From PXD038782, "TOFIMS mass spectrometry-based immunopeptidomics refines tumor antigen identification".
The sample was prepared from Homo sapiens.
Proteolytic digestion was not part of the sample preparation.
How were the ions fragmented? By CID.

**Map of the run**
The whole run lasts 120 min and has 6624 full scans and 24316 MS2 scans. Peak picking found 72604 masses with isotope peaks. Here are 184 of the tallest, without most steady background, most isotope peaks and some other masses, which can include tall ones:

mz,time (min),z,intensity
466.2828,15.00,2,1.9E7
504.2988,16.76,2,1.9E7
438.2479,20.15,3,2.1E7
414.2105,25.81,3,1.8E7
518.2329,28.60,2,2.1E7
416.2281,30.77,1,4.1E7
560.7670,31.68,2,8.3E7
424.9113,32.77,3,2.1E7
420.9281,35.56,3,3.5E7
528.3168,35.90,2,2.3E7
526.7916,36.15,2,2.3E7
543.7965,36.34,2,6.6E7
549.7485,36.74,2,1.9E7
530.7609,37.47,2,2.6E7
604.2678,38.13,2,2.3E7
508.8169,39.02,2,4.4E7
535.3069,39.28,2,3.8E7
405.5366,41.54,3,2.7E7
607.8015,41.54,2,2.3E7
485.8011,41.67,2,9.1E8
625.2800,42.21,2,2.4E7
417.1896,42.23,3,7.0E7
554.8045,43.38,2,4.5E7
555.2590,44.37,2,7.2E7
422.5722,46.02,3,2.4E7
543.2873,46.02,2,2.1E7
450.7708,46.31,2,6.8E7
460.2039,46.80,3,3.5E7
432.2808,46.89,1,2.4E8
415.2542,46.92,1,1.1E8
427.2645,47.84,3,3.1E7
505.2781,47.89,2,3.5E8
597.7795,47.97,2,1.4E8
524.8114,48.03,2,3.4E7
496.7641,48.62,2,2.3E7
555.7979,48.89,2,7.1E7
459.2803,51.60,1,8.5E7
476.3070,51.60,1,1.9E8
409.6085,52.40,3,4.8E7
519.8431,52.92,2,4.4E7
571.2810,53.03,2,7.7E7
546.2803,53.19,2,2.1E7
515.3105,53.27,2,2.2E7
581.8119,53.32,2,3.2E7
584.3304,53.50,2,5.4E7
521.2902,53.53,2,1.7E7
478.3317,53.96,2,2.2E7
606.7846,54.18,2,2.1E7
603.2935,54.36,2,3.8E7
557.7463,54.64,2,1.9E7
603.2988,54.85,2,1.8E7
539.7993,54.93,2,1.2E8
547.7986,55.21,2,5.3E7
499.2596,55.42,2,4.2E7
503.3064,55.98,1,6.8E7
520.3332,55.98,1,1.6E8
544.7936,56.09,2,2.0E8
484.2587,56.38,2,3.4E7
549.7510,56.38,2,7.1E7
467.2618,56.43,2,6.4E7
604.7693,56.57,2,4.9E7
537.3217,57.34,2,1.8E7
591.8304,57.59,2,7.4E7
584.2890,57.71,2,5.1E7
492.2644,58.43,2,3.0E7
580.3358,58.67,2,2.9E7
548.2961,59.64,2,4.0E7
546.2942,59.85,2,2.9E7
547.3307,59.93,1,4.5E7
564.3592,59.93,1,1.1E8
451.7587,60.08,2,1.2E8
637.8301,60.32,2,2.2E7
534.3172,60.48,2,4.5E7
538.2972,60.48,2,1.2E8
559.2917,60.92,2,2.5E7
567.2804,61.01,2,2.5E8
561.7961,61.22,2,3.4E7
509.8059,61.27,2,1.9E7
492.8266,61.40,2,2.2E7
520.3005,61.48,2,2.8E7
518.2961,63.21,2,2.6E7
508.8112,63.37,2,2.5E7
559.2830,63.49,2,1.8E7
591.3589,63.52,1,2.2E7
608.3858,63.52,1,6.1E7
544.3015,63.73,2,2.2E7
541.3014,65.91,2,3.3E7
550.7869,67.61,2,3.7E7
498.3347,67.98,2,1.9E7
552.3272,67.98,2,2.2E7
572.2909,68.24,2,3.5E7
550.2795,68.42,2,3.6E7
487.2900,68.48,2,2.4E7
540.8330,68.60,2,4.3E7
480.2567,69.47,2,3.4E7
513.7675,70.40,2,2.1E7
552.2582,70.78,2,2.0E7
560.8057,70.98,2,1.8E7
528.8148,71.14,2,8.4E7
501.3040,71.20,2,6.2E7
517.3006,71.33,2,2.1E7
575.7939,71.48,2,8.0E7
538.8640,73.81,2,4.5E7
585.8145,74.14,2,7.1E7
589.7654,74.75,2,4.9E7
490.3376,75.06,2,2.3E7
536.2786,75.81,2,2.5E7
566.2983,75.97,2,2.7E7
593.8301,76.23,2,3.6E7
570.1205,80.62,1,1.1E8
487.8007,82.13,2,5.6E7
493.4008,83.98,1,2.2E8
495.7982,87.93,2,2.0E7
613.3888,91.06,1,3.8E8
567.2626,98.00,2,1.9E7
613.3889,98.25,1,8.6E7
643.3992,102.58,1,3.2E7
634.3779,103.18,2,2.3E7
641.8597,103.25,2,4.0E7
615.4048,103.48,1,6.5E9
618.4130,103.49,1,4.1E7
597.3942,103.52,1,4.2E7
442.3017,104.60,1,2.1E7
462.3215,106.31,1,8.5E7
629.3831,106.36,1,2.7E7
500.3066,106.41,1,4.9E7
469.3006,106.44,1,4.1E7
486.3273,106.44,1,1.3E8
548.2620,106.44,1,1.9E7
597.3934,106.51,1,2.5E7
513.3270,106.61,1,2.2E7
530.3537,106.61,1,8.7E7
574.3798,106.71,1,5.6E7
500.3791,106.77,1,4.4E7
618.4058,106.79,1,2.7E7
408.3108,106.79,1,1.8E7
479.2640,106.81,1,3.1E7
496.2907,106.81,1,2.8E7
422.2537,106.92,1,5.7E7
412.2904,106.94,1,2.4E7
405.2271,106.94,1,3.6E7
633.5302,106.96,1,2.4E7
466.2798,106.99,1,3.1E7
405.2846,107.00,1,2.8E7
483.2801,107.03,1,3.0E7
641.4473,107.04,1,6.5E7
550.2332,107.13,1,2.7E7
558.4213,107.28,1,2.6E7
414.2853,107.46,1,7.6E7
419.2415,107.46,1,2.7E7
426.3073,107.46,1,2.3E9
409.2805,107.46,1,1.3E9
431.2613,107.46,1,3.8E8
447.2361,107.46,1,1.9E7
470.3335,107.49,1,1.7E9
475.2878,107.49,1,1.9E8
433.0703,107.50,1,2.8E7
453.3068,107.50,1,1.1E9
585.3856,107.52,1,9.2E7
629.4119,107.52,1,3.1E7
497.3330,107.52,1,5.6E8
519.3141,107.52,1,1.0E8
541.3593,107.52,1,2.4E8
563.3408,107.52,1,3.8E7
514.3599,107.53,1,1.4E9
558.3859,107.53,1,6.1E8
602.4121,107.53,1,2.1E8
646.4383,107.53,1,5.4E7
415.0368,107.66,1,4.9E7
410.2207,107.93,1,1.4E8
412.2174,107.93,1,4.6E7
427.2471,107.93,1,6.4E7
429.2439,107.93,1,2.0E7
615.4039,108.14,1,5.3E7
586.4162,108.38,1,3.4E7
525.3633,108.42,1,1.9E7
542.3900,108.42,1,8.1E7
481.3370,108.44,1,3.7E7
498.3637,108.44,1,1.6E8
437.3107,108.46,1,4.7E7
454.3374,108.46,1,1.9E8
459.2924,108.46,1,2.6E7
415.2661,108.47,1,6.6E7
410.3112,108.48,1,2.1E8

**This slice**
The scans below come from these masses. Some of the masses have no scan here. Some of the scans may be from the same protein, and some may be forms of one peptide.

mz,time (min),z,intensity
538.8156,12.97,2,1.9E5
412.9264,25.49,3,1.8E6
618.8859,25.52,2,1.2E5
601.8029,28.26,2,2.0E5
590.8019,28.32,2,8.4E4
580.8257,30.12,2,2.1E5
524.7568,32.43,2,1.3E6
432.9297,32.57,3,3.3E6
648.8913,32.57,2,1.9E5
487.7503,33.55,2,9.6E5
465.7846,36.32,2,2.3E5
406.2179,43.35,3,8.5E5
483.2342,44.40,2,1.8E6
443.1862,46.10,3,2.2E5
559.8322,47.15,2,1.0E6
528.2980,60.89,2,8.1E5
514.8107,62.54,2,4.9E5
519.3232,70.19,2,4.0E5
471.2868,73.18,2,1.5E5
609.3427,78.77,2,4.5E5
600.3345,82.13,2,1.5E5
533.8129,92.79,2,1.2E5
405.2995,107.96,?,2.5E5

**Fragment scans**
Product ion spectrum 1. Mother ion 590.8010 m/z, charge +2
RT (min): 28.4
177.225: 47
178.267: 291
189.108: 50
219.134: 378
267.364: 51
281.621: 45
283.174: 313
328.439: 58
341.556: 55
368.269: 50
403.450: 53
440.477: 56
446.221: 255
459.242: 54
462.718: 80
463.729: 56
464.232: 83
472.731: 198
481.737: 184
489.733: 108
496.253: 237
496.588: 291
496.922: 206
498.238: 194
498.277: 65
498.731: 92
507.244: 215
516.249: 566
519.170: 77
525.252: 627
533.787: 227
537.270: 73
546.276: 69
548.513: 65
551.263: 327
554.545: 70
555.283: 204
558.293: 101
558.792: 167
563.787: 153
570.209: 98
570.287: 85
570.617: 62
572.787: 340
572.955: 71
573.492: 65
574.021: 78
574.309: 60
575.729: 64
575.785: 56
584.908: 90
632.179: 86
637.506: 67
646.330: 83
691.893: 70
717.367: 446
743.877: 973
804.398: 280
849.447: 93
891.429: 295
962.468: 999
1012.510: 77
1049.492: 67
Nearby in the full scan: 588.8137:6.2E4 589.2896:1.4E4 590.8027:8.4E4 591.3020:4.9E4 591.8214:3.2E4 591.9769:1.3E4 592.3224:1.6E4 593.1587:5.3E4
Annotated peaks: 219.134: y2 | 446.221: b8^2+ | 464.232: y5 | 472.731: b9-H2O^2+ | 481.737: b9^2+ | 498.238: y9-NH3^2+ | 516.249: b10-H2O^2+ | 525.252: b10^2+ | 546.276: y10-H2O^2+ | 555.283: y10^2+ | 646.330: internal PYRTQ | 717.367: b6 | 804.398: b7 | 849.447: y8 | 891.429: b8 | 962.468: b9 | 1012.510: y9 | 1049.492: b10
Candidates:
#1 APYRTQSSASL - very strong
From: RNA-binding protein 14 (RBM14, Q96PK6)

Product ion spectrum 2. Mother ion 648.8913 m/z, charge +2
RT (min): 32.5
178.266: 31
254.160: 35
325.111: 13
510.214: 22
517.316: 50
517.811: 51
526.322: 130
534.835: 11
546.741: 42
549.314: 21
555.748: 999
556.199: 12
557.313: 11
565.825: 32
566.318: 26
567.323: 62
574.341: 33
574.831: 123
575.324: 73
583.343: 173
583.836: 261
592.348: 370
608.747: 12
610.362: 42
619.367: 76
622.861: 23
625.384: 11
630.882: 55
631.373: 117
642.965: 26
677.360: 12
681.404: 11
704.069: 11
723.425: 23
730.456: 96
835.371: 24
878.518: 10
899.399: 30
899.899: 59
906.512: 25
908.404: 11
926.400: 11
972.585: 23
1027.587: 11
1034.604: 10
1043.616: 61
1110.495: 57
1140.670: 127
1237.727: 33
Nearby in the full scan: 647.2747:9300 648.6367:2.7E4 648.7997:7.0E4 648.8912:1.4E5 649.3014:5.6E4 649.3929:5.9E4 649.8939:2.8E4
Annotated peaks: 254.160: b2 | 517.316: b9-H2O^2+ | 517.811: b9-NH3^2+ | 526.322: b9^2+ | 549.314: b5-H2O | 567.323: b5 | 574.341: b10-H2O^2+ | 574.831: b10-NH3^2+ | 583.343: b10^2+ | 723.425: b6 | 730.456: y6 | 906.512: b8-NH3 | 972.585: y8 | 1034.604: b9-NH3 | 1043.616: y9 | 1140.670: y10
Candidates:
#1 RPALERSLKNL - very strong
From: Aldo-keto reductase family 1 member C1 (AKR1C1, Q04828) (or a close relative)

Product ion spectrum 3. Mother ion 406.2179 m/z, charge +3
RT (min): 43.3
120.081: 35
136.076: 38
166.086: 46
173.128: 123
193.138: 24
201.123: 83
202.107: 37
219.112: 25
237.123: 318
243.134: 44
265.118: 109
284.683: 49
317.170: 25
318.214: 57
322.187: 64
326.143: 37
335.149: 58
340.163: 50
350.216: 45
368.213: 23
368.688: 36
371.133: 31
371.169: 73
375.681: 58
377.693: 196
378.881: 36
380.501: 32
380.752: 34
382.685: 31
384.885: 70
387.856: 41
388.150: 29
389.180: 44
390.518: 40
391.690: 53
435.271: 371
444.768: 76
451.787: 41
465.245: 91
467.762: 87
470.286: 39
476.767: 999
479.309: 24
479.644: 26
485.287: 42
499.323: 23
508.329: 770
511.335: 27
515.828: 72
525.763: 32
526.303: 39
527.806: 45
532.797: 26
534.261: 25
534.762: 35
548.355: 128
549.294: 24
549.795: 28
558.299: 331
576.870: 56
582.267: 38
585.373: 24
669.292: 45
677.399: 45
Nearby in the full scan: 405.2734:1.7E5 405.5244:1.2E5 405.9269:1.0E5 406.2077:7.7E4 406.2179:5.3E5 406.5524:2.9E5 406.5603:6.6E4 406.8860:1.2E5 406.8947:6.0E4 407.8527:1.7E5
Annotated peaks: 120.081: immonium F | 136.076: immonium Y | 166.086: y1 | 237.123: a2 | 243.134: internal EI | 265.118: b2 | 322.187: y2 | 326.143: b5-H2O^2+ | 335.149: b5^2+ | 382.685: b6-H2O^2+ | 384.885: prec-CH4SO^3+ | 391.690: b6^2+ | 435.271: y3 | 444.768: y7-CH4SO^2+ | 467.762: y7-H2O^2+ | 476.767: y7^2+ | 526.303: y8-CH4SO^2+ | 548.355: y4 | 549.294: y8-H2O^2+ | 549.795: y8-H2O^2+ isotope | 558.299: y8^2+ | 669.292: b5 | 677.399: y5
Candidates:
#1 TYM[Oxidation]KEILRF - very strong
From: Sialin (SLC17A5, Q9NRA2)

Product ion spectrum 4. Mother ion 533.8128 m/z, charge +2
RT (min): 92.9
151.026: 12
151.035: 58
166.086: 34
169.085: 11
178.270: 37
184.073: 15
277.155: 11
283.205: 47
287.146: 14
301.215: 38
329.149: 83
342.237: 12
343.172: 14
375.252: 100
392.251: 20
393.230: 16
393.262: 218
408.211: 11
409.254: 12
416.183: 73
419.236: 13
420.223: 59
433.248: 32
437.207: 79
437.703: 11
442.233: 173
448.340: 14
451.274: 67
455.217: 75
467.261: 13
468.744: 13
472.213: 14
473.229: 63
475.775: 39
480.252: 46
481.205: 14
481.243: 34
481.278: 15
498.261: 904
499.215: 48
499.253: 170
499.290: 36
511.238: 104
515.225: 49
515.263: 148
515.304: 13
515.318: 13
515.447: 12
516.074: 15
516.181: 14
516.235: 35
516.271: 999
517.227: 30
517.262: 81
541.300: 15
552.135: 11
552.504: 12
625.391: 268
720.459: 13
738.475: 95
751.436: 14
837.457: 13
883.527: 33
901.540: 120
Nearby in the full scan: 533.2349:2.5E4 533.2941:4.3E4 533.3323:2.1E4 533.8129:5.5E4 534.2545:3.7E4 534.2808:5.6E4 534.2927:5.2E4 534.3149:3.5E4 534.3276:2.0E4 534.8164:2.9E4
Annotated peaks: 166.086: y1 | 329.149: y2 | 442.233: y3 | 541.300: y4 | 625.391: b6 | 720.459: b7-H2O | 738.475: b7 | 751.436: y6 | 883.527: b8-H2O | 901.540: b8
Candidates:
#1 TITPIVLYF - very strong
From: ORM1-like protein 3 (ORMDL3, Q8N138)

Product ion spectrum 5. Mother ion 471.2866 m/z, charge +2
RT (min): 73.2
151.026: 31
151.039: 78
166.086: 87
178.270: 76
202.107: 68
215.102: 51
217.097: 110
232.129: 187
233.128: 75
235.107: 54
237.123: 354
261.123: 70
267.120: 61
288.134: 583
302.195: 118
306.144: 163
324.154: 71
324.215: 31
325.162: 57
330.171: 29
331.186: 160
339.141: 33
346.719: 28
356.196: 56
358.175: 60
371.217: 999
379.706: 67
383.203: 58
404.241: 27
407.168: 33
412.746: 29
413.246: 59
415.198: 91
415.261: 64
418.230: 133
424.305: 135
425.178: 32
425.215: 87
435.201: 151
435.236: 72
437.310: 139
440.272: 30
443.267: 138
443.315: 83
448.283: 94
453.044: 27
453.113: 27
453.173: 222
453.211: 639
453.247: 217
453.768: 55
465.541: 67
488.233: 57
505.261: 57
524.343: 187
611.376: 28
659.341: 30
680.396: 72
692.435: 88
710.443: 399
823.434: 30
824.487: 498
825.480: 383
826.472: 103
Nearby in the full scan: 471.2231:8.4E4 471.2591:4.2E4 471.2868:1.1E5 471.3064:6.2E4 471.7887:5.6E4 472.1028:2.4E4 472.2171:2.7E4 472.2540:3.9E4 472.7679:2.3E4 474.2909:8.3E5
Annotated peaks: 215.102: y2-NH3 | 232.129: y2 | 418.230: y4 | 437.310: b4 | 488.233: y5-NH3 | 505.261: y5 | 524.343: b5 | 611.376: b6 | 692.435: b7-H2O | 710.443: b7 | 824.487: b8
Candidates:
#1 IPLLSSVNV - very strong
From: Serine/threonine-protein phosphatase 6 regulatory ankyrin repeat subunit B (ANKRD44, Q8N8A2)

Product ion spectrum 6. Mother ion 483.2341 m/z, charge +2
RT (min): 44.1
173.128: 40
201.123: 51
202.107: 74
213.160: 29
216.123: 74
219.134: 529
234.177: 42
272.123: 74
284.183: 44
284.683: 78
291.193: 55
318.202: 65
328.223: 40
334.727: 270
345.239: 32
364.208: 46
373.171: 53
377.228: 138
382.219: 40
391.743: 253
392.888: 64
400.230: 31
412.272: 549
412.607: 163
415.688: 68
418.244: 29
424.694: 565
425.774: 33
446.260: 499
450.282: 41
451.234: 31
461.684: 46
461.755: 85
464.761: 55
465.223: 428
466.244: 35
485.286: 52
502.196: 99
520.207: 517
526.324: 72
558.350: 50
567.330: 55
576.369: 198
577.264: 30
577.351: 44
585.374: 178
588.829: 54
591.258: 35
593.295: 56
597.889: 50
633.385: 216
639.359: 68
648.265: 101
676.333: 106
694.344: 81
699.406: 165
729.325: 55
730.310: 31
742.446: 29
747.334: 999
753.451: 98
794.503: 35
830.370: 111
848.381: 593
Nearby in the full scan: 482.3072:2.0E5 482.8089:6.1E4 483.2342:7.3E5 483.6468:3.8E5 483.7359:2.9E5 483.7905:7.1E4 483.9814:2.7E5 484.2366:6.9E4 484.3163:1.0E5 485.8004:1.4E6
Annotated peaks: 201.123: y2-H2O | 219.134: y2 | 272.123: b3 | 318.202: y3 | 373.171: b4 | 446.260: y4 | 451.234: prec-CH4SO^2+ | 502.196: b5-H2O | 520.207: b5 | 593.295: y5 | 648.265: b6 | 676.333: y6-H2O | 694.344: y6 | 729.325: b7-H2O | 730.310: b7-NH3 | 747.334: b7 | 830.370: b8-H2O | 848.381: b8
Candidates:
#1 DGVTM[Oxidation]QVTV - very strong
From: Coatomer subunit gamma-2 (COPG2, Q9UBF2)

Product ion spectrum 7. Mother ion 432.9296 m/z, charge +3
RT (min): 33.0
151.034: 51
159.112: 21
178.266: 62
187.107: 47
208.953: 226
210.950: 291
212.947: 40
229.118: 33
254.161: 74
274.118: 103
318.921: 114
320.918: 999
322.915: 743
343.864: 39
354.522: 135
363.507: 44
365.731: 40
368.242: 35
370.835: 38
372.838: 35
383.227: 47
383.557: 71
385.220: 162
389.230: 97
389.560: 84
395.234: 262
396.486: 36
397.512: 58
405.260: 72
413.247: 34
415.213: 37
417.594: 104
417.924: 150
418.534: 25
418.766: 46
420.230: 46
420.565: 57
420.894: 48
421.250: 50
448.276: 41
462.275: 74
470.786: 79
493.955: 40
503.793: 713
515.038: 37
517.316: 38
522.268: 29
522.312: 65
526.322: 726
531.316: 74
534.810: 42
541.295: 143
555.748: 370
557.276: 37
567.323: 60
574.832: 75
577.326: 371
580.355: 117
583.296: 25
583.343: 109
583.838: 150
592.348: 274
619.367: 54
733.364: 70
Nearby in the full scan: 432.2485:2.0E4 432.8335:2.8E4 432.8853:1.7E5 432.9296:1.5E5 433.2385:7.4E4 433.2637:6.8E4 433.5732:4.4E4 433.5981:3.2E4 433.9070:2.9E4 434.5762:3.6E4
Same neutral mass as scan 2, at another charge. The peaks in common include that scan's b2, b5, b9^2+ and b10^2+.
Annotated peaks: 229.118: y2-NH3 | 254.161: b2 | 365.731: y6^2+ | 462.275: b8^2+ | 517.316: b9-H2O^2+ | 522.312: y9^2+ | 526.322: b9^2+ | 567.323: b5 | 574.832: b10-NH3^2+ | 583.343: b10^2+
Candidates:
#1 RPALERSLKNL - very strong
From: Aldo-keto reductase family 1 member C1 (AKR1C1, Q04828) (or a close relative)

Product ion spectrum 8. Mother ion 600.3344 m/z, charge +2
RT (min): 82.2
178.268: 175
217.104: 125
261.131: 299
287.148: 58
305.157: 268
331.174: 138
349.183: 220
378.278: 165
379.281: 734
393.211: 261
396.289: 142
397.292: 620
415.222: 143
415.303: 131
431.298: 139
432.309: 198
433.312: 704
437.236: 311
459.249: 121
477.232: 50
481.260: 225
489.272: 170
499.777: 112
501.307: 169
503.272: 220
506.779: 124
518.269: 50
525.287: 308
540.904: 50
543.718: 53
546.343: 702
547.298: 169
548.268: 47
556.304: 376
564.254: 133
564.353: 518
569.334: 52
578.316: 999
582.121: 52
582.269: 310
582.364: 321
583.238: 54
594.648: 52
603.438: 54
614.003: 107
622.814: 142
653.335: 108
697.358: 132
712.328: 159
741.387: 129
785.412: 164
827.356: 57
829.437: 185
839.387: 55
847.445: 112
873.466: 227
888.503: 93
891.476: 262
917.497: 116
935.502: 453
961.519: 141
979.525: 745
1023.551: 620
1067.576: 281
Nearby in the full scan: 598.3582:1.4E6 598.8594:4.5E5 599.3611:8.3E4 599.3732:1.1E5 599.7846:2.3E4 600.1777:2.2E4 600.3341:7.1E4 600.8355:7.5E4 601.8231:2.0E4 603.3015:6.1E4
Annotated peaks: no ion series assigned
Candidates: no reliable match

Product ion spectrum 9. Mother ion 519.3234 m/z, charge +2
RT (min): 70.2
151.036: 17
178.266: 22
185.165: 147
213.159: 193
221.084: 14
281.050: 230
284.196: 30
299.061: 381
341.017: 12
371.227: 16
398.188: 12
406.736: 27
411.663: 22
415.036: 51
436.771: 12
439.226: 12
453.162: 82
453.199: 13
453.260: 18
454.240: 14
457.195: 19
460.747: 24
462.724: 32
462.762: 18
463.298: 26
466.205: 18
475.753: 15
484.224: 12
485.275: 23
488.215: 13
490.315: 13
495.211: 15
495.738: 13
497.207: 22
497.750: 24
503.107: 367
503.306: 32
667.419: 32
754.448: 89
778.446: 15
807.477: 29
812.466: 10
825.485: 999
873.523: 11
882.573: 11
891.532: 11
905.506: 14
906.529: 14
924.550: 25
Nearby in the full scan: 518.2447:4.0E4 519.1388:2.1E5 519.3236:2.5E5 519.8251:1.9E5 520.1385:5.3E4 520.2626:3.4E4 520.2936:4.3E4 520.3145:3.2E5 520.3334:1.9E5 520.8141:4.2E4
Annotated peaks: 185.165: a2 | 213.159: b2 | 284.196: b3 | 371.227: b4 | 667.419: y5 | 754.448: y6 | 778.446: b7 | 807.477: y7-H2O | 825.485: y7 | 873.523: b8-H2O | 891.532: b8 | 924.550: y8
Candidates:
#1 IVASFFILK - very strong
From: Translocon-associated protein subunit gamma (SSR3, Q9UNL2)

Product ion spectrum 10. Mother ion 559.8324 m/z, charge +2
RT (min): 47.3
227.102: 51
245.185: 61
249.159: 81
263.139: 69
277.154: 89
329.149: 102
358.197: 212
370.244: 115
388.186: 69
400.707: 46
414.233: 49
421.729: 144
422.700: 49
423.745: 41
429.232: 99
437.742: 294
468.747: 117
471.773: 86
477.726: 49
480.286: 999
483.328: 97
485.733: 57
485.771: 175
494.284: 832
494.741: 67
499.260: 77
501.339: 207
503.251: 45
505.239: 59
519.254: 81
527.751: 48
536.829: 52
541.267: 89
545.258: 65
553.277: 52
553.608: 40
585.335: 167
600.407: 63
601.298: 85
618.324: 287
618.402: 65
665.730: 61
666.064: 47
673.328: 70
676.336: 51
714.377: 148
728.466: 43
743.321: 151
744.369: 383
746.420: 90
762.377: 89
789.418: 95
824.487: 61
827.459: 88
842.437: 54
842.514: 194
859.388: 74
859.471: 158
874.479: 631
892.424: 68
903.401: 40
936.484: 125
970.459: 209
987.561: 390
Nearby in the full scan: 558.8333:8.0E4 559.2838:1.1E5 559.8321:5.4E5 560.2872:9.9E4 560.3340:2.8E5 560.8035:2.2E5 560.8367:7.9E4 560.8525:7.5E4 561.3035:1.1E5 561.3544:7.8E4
Annotated peaks: 245.185: y2 | 249.159: a2 | 277.154: b2 | 370.244: internal KQI | 429.232: b7-NH3^2+ | 437.742: b7^2+ | 483.328: y4-H2O | 485.771: b8-NH3^2+ | 494.284: b8^2+ | 501.339: y4 | 505.239: internal YNQV | 519.254: b4 | 600.407: y5 | 601.298: b5-NH3 | 618.324: b5 | 728.466: y6 | 746.420: b6 | 842.514: y7 | 874.479: b7 | 987.561: b8
Candidates:
#1 IYNQVKQII - very strong
From: Disks large homolog 1 (DLG1, Q12959)
Further peaks fit a co-eluting peptide: EYLERAPEL (2+, m/z 560.29): 358.197: y3 | 585.335: y5 | 714.377: y6 | 762.377: b6 | 827.459: y7

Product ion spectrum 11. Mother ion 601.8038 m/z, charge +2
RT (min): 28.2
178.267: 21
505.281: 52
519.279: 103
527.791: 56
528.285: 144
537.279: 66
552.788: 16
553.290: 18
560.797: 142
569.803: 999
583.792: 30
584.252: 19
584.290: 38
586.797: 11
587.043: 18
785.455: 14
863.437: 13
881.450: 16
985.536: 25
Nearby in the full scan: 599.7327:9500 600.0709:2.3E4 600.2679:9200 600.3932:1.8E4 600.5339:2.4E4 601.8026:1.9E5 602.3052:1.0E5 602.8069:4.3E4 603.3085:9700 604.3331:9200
Annotated peaks: 505.281: y8-CH4SO^2+ | 519.279: b8^2+ | 537.279: y8^2+ | 569.803: prec-CH4SO^2+ | 584.290: y4 | 863.437: b7-H2O | 881.450: b7
Candidates:
#1 EYVRAVYRM[Oxidation] - strong
From: Cytochrome P450 4V2 (CYP4V2, Q6ZWL3)

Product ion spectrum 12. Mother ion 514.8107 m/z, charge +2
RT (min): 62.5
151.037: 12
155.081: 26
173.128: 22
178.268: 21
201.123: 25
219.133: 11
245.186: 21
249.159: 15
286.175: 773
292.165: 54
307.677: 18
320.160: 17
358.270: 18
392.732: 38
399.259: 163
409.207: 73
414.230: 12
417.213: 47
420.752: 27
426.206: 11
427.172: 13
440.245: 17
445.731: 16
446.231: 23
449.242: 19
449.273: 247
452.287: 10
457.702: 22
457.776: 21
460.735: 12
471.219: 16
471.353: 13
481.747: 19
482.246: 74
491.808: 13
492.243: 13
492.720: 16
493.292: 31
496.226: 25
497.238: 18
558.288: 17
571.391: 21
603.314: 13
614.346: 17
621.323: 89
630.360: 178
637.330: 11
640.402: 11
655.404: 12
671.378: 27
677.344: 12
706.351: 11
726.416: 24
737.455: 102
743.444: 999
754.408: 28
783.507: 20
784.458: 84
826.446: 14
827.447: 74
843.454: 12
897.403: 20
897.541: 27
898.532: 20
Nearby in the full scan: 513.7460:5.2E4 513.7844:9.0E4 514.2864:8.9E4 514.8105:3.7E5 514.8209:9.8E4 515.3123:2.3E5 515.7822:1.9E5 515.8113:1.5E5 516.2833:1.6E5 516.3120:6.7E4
Annotated peaks: 155.081: internal PG | 286.175: y3 | 292.165: b2 | 399.259: y4 | 420.752: b7^2+ | 452.287: internal PQLL | 630.360: b5 | 640.402: y6 | 726.416: b6-NH3 | 737.455: y7 | 743.444: b6
Candidates:
#1 KYPQLLPGI - very strong
From: Adenosylhomocysteinase (AHCY, P23526)

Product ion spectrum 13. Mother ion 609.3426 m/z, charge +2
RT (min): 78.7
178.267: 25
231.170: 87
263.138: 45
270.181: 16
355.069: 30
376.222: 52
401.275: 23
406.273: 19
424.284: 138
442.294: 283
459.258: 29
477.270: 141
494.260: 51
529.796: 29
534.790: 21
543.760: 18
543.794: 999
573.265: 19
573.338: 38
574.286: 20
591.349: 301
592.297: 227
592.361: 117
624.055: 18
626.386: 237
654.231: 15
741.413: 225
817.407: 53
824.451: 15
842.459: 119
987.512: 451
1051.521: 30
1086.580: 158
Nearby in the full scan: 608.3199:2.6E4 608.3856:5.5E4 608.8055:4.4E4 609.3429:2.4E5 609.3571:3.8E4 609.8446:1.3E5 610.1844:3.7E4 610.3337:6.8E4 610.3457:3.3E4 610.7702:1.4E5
Annotated peaks: 231.170: y2 | 263.138: b2 | 270.181: internal GLV | 376.222: b3 | 401.275: y4 | 459.258: b4-H2O | 477.270: b4 | 574.286: b5-H2O | 592.297: b5 | 626.386: y6 | 741.413: y7 | 817.407: b7 | 824.451: y8-H2O | 842.459: y8 | 987.512: b9 | 1086.580: b10
Candidates:
#1 VYLTDPQGLVL - very strong
From: L-fucose kinase (FCSK, Q8N0W3)

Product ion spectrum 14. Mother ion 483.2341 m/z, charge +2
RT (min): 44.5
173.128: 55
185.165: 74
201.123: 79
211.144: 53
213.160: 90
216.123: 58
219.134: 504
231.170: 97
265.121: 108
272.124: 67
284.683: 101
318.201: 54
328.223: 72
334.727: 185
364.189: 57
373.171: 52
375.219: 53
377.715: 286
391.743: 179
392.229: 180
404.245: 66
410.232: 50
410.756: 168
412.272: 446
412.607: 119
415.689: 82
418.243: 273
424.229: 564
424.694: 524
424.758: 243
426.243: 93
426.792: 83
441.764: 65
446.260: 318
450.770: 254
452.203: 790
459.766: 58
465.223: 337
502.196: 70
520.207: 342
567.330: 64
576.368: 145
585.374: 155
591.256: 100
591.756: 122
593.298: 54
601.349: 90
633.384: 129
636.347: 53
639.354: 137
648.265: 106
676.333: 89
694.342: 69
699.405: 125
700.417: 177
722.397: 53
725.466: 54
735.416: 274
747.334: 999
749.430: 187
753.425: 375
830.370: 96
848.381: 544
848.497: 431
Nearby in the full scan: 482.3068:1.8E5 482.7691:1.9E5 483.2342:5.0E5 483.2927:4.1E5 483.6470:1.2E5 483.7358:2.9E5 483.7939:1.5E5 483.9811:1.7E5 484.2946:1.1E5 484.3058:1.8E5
The same precursor as scan 6 and at about the same time. Shared peaks include that scan's b6, b7, b8, y2, y3, y4, y5 and y6.
Annotated peaks: 201.123: y2-H2O | 219.134: y2 | 272.124: b3 | 318.201: y3 | 373.171: b4 | 446.260: y4 | 502.196: b5-H2O | 520.207: b5 | 593.298: y5 | 648.265: b6 | 676.333: y6-H2O | 694.342: y6 | 747.334: b7 | 830.370: b8-H2O | 848.381: b8
Candidates:
#1 DGVTM[Oxidation]QVTV - very strong
From: Coatomer subunit gamma-2 (COPG2, Q9UBF2)

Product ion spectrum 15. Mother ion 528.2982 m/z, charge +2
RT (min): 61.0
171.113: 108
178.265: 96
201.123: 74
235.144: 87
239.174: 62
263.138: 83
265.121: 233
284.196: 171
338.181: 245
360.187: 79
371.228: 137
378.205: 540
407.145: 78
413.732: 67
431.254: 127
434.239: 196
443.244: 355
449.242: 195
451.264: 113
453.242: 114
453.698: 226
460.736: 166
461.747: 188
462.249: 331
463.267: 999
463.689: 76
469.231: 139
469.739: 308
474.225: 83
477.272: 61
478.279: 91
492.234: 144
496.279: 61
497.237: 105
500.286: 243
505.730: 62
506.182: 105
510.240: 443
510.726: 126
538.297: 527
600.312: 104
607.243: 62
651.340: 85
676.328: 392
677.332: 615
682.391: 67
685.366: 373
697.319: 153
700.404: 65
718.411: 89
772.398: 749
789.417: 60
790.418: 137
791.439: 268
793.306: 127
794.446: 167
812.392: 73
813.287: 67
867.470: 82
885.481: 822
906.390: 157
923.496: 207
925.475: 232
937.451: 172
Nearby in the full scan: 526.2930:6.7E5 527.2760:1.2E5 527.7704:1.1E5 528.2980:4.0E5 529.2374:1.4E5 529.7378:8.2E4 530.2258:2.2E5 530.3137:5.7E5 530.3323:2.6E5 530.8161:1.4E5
Annotated peaks: 171.113: b2 | 284.196: b3 | 338.181: y2 | 371.228: b4 | 434.239: y3-NH3 | 443.244: y7^2+ | 451.264: y3 | 500.286: b5-H2O | 538.297: y4 | 685.366: y5 | 700.404: b7-H2O | 718.411: b7 | 772.398: y6 | 867.470: y7-H2O | 885.481: y7
Candidates:
#1 AVLSFSLYR - very strong
From: Mitochondrial Rho GTPase 2 (RHOT2, Q8IXI1)

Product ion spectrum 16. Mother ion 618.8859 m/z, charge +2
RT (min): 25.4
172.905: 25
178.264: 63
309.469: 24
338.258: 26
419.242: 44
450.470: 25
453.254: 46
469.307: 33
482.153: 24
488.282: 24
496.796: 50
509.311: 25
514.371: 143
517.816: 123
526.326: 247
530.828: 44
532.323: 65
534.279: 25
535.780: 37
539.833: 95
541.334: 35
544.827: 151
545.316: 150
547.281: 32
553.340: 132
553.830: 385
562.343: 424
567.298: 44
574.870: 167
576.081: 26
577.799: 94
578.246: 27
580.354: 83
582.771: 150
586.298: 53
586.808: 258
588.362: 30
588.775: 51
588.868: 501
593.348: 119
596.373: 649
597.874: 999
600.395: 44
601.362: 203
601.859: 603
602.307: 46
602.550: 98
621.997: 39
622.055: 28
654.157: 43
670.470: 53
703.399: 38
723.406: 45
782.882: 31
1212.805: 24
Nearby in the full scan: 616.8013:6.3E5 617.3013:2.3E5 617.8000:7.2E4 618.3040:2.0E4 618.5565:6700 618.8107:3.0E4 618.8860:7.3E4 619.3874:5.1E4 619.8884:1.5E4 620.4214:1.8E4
Annotated peaks: 469.307: y7-NH3^2+ | 488.282: b8-NH3^2+ | 496.796: b8^2+ | 514.371: y4 | 526.326: y8-NH3^2+ | 544.827: b9-NH3^2+ | 553.340: b9^2+ | 567.298: b5 | 670.470: y5 | 723.406: b6
Candidates:
#1 APNQRRRLLL - strong
From: tRNA (34-2'-O)-methyltransferase regulator WDR6 (WDR6, Q9NNW5)

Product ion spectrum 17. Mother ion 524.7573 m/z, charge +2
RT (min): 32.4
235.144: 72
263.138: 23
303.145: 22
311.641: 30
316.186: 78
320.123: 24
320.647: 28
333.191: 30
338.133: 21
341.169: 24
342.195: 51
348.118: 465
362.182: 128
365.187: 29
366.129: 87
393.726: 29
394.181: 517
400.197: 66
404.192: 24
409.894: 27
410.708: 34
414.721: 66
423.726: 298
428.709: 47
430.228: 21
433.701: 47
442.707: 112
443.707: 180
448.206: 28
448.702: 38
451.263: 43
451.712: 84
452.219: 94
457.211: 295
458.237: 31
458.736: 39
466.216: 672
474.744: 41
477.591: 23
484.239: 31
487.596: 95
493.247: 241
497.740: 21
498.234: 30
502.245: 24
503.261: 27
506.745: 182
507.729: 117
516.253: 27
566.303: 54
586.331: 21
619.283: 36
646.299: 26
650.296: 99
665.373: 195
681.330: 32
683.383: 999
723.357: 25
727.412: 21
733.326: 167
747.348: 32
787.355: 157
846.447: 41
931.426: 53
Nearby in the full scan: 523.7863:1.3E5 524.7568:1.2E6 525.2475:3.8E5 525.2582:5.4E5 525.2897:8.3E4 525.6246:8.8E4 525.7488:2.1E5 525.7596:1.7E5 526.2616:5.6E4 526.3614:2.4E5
Annotated peaks: 316.186: y3 | 333.191: y6-H2O^2+ | 338.133: a3 | 342.195: y6^2+ | 348.118: b3-H2O | 366.129: b3 | 414.721: y7-H2O^2+ | 423.726: y7^2+ | 430.228: y4 | 457.211: b8-H2O^2+ | 458.237: y8-H2O^2+ | 466.216: b8^2+ | 566.303: internal PRNPT | 586.331: y5 | 619.283: b5 | 665.373: y6-H2O | 683.383: y6 | 733.326: b6 | 846.447: y7 | 931.426: b8
Candidates:
#1 DSYPRNPTV - very strong
From: Sterol O-acyltransferase 1 (SOAT1, P35610)
Further peaks fit a co-eluting peptide: YVHM[Oxidation]VTHF (2+, m/z 525.25): 263.138: b2 | 303.145: y2 | 400.197: b3 | 404.192: y3 | 503.261: y4 | 646.299: b5 | 650.296: y5 | 747.348: b6 | 787.355: y6

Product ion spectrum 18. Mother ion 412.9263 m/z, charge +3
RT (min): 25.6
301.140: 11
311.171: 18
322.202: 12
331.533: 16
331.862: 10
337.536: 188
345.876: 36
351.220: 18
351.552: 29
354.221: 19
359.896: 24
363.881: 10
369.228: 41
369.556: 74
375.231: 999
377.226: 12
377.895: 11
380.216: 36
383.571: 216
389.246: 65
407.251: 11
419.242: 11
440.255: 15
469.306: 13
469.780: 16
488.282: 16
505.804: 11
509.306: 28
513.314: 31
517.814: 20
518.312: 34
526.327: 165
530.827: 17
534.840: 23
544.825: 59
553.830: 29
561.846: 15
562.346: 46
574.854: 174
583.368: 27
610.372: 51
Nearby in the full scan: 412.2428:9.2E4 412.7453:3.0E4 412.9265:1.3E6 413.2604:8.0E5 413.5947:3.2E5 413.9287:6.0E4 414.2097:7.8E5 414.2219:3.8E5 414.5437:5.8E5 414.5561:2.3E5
Annotated peaks: 389.246: y9^3+ | 407.251: prec-NH3^3+ | 440.255: b7^2+ | 469.306: y7-NH3^2+ | 488.282: b8-NH3^2+ | 526.327: y8-NH3^2+ | 534.840: y8^2+ | 544.825: b9-NH3^2+ | 574.854: y9-NH3^2+ | 583.368: y9^2+
Candidates:
#1 APNQRRRLLL - strong
From: tRNA (34-2'-O)-methyltransferase regulator WDR6 (WDR6, Q9NNW5)

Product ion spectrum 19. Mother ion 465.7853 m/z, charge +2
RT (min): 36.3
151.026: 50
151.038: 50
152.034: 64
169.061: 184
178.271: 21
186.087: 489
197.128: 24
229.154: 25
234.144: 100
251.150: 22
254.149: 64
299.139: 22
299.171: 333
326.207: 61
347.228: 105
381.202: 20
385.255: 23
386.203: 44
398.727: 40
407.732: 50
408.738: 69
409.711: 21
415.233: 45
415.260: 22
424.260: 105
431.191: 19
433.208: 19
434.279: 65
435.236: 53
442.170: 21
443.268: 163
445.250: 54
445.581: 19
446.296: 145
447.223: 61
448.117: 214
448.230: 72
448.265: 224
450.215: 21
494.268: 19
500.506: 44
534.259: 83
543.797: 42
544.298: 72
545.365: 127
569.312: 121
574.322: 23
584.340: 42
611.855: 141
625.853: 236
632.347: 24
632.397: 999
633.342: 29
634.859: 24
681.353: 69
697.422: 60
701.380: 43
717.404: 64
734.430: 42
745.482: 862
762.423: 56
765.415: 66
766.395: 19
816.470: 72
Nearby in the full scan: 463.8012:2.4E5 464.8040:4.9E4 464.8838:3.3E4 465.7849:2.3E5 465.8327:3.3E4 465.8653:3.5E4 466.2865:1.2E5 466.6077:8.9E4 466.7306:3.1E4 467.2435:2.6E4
Annotated peaks: 169.061: b2-NH3 | 186.087: b2 | 234.144: y2 | 299.171: b3 | 347.228: y3 | 386.203: b4 | 446.296: y4 | 545.365: y5 | 584.340: b6 | 632.397: y6 | 697.422: b7 | 745.482: y7
Candidates:
#1 GQISVVISK - very strong
From: Discoidin, CUB and LCCL domain-containing protein 2 (DCBLD2, Q96PD2)

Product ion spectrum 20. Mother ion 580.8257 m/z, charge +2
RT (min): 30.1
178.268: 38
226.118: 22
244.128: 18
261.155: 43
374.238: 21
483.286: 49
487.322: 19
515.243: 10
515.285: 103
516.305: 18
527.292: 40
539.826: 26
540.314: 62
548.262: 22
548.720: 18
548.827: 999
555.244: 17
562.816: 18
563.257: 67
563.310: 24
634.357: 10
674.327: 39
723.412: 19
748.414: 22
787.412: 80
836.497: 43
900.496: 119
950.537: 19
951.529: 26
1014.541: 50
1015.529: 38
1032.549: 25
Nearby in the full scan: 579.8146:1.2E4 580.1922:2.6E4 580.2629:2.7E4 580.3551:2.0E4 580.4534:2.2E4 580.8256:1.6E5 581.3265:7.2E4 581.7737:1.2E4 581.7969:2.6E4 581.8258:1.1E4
Annotated peaks: 244.128: y2-NH3 | 261.155: y2 | 374.238: y3 | 487.322: y4 | 527.292: b4 | 548.827: prec-CH4SO^2+ | 634.357: y5 | 674.327: b5 | 723.412: b6-CH4SO | 787.412: b6 | 836.497: b7-CH4SO | 900.496: b7 | 950.537: b8-CH4SO | 1014.541: b8
Candidates:
#1 RQLEM[Oxidation]ILNK - very strong
From: Aldo-keto reductase family 1 member C1 (AKR1C1, Q04828) (or a close relative)

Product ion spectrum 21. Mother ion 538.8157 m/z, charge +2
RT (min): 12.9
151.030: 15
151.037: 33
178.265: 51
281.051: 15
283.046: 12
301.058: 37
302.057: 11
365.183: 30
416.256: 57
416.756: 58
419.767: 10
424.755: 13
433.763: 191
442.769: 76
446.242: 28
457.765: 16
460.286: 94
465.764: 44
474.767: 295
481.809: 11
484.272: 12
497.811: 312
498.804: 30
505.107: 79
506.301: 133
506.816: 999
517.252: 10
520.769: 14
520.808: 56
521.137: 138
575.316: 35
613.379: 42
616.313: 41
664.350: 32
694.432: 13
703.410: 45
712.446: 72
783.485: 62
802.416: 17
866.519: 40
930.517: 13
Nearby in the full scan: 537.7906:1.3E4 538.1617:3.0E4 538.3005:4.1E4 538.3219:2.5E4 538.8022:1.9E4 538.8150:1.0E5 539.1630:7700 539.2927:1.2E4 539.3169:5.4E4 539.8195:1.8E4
Annotated peaks: 365.183: y3 | 446.242: y4-H2O | 465.764: b8^2+ | 506.816: prec-CH4SO^2+ | 575.316: y5-NH3 | 613.379: b5 | 694.432: b6-H2O | 712.446: b6 | 783.485: b7 | 866.519: b8-CH4SO | 930.517: b8
Candidates:
#1 RTLNKVAM[Oxidation]K - strong
From: Coatomer subunit gamma-2 (COPG2, Q9UBF2) (or a close relative)

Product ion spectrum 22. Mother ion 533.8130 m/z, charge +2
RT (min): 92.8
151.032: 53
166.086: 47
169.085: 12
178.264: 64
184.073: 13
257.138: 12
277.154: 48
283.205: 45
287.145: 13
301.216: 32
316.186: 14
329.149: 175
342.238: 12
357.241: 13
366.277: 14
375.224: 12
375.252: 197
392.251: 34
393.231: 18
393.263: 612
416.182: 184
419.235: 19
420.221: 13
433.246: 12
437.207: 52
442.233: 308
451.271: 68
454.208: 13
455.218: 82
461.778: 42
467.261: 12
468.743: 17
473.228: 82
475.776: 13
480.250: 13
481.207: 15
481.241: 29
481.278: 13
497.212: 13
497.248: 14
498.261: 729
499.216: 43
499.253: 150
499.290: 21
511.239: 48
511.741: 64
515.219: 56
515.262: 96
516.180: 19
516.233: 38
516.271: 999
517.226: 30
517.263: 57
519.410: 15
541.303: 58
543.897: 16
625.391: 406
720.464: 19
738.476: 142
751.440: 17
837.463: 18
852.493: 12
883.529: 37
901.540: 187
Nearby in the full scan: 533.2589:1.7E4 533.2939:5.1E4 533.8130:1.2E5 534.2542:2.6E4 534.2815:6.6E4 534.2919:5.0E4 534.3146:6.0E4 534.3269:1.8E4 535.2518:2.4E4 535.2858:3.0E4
Same precursor as scan 4 and at about the same time. Shared peaks include scan 4's b6, b7, b8, y1, y2, y3, y4 and y6.
Annotated peaks: 166.086: y1 | 316.186: b3 | 329.149: y2 | 442.233: y3 | 541.303: y4 | 625.391: b6 | 720.464: b7-H2O | 738.476: b7 | 751.440: y6 | 852.493: y7 | 883.529: b8-H2O | 901.540: b8
Candidates:
#1 TITPIVLYF - very strong
From: ORM1-like protein 3 (ORMDL3, Q8N138)

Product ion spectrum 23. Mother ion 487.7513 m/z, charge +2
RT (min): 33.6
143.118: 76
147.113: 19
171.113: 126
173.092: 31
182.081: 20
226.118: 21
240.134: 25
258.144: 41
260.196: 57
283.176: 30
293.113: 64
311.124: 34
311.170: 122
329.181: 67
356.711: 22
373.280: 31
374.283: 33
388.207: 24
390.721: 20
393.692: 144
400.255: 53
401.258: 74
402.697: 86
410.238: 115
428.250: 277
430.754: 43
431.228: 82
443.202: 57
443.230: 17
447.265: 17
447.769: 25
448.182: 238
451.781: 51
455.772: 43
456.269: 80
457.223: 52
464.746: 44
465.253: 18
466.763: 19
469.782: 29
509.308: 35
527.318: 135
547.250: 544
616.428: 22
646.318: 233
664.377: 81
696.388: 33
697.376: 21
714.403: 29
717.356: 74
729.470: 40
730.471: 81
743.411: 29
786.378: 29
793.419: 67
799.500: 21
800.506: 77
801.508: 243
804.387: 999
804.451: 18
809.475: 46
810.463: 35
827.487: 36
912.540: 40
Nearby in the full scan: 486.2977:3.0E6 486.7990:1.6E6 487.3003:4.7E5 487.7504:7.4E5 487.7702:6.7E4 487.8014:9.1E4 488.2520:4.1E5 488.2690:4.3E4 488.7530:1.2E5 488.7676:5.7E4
Annotated peaks: 143.118: a2 | 171.113: b2 | 182.081: y1 | 240.134: b3-H2O | 258.144: b3 | 293.113: y2-H2O | 311.124: y2 | 311.170: b4-H2O | 329.181: b4 | 388.207: b8-H2O^2+ | 393.692: y7-H2O^2+ | 400.255: a5 | 402.697: y7^2+ | 410.238: b5-H2O | 428.250: b5 | 443.230: y8-H2O^2+ | 448.182: y3 | 509.308: b6-H2O | 527.318: b6 | 547.250: y4 | 646.318: y5 | 664.377: b7 | 717.356: y6 | 786.378: y7-H2O | 793.419: b8 | 804.387: y7
Candidates:
#1 AVSAVVHEY - very strong
From: Sterol O-acyltransferase 1 (SOAT1, P35610)

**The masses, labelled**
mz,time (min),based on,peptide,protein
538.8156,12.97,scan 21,RTLNKVAM[Oxidation]K,COPG2 (or a close relative)
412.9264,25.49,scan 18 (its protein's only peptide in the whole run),APNQRRRLLL,WDR6 (rests on one peptide)
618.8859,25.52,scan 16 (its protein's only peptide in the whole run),APNQRRRLLL,WDR6 (rests on one peptide)
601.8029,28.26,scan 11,EYVRAVYRM[Oxidation],CYP4V2
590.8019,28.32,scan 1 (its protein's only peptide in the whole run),APYRTQSSASL,RBM14 (rests on one peptide)
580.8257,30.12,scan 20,RQLEM[Oxidation]ILNK,AKR1C1 (or a close relative)
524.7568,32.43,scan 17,DSYPRNPTV,SOAT1
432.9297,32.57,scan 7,RPALERSLKNL,AKR1C1 (or a close relative)
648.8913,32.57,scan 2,RPALERSLKNL,AKR1C1 (or a close relative)
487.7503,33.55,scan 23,AVSAVVHEY,SOAT1
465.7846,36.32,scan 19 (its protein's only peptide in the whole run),GQISVVISK,DCBLD2 (rests on one peptide)
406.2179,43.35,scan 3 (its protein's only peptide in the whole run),TYM[Oxidation]KEILRF,SLC17A5 (rests on one peptide)
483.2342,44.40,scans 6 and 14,DGVTM[Oxidation]QVTV,COPG2
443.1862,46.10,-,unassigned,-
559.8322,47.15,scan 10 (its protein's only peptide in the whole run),IYNQVKQII,DLG1 (rests on one peptide)
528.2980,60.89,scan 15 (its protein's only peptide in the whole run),AVLSFSLYR,RHOT2 (rests on one peptide)
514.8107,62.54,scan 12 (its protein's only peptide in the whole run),KYPQLLPGI,AHCY (rests on one peptide)
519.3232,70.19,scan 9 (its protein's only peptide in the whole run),IVASFFILK,SSR3 (rests on one peptide)
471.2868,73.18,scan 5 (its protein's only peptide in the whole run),IPLLSSVNV,ANKRD44 (rests on one peptide)
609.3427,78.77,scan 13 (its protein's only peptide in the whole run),VYLTDPQGLVL,FCSK (rests on one peptide)
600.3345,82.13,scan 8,unassigned,-
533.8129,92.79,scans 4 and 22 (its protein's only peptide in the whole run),TITPIVLYF,ORMDL3 (rests on one peptide)
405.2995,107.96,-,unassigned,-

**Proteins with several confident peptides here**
- Scans 2, 7 and 20: 2 peptides of Aldo-keto reductase family 1 member C1 (AKR1C1, Q04828). These scans cover residues 96-106 and 171-179 of its 323 residues. Each could also come from a close relative.
- Scans 6, 14 and 21: 2 peptides of Coatomer subunit gamma-2 (COPG2, Q9UBF2). These scans cover residues 309-317 and 847-855 of its 871 residues. 1 of the peptides could also come from a close relative.
- Scans 17 and 23: 2 peptides of Sterol O-acyltransferase 1 (SOAT1, P35610). These scans cover residues 310-318 and 454-462 of its 550 residues.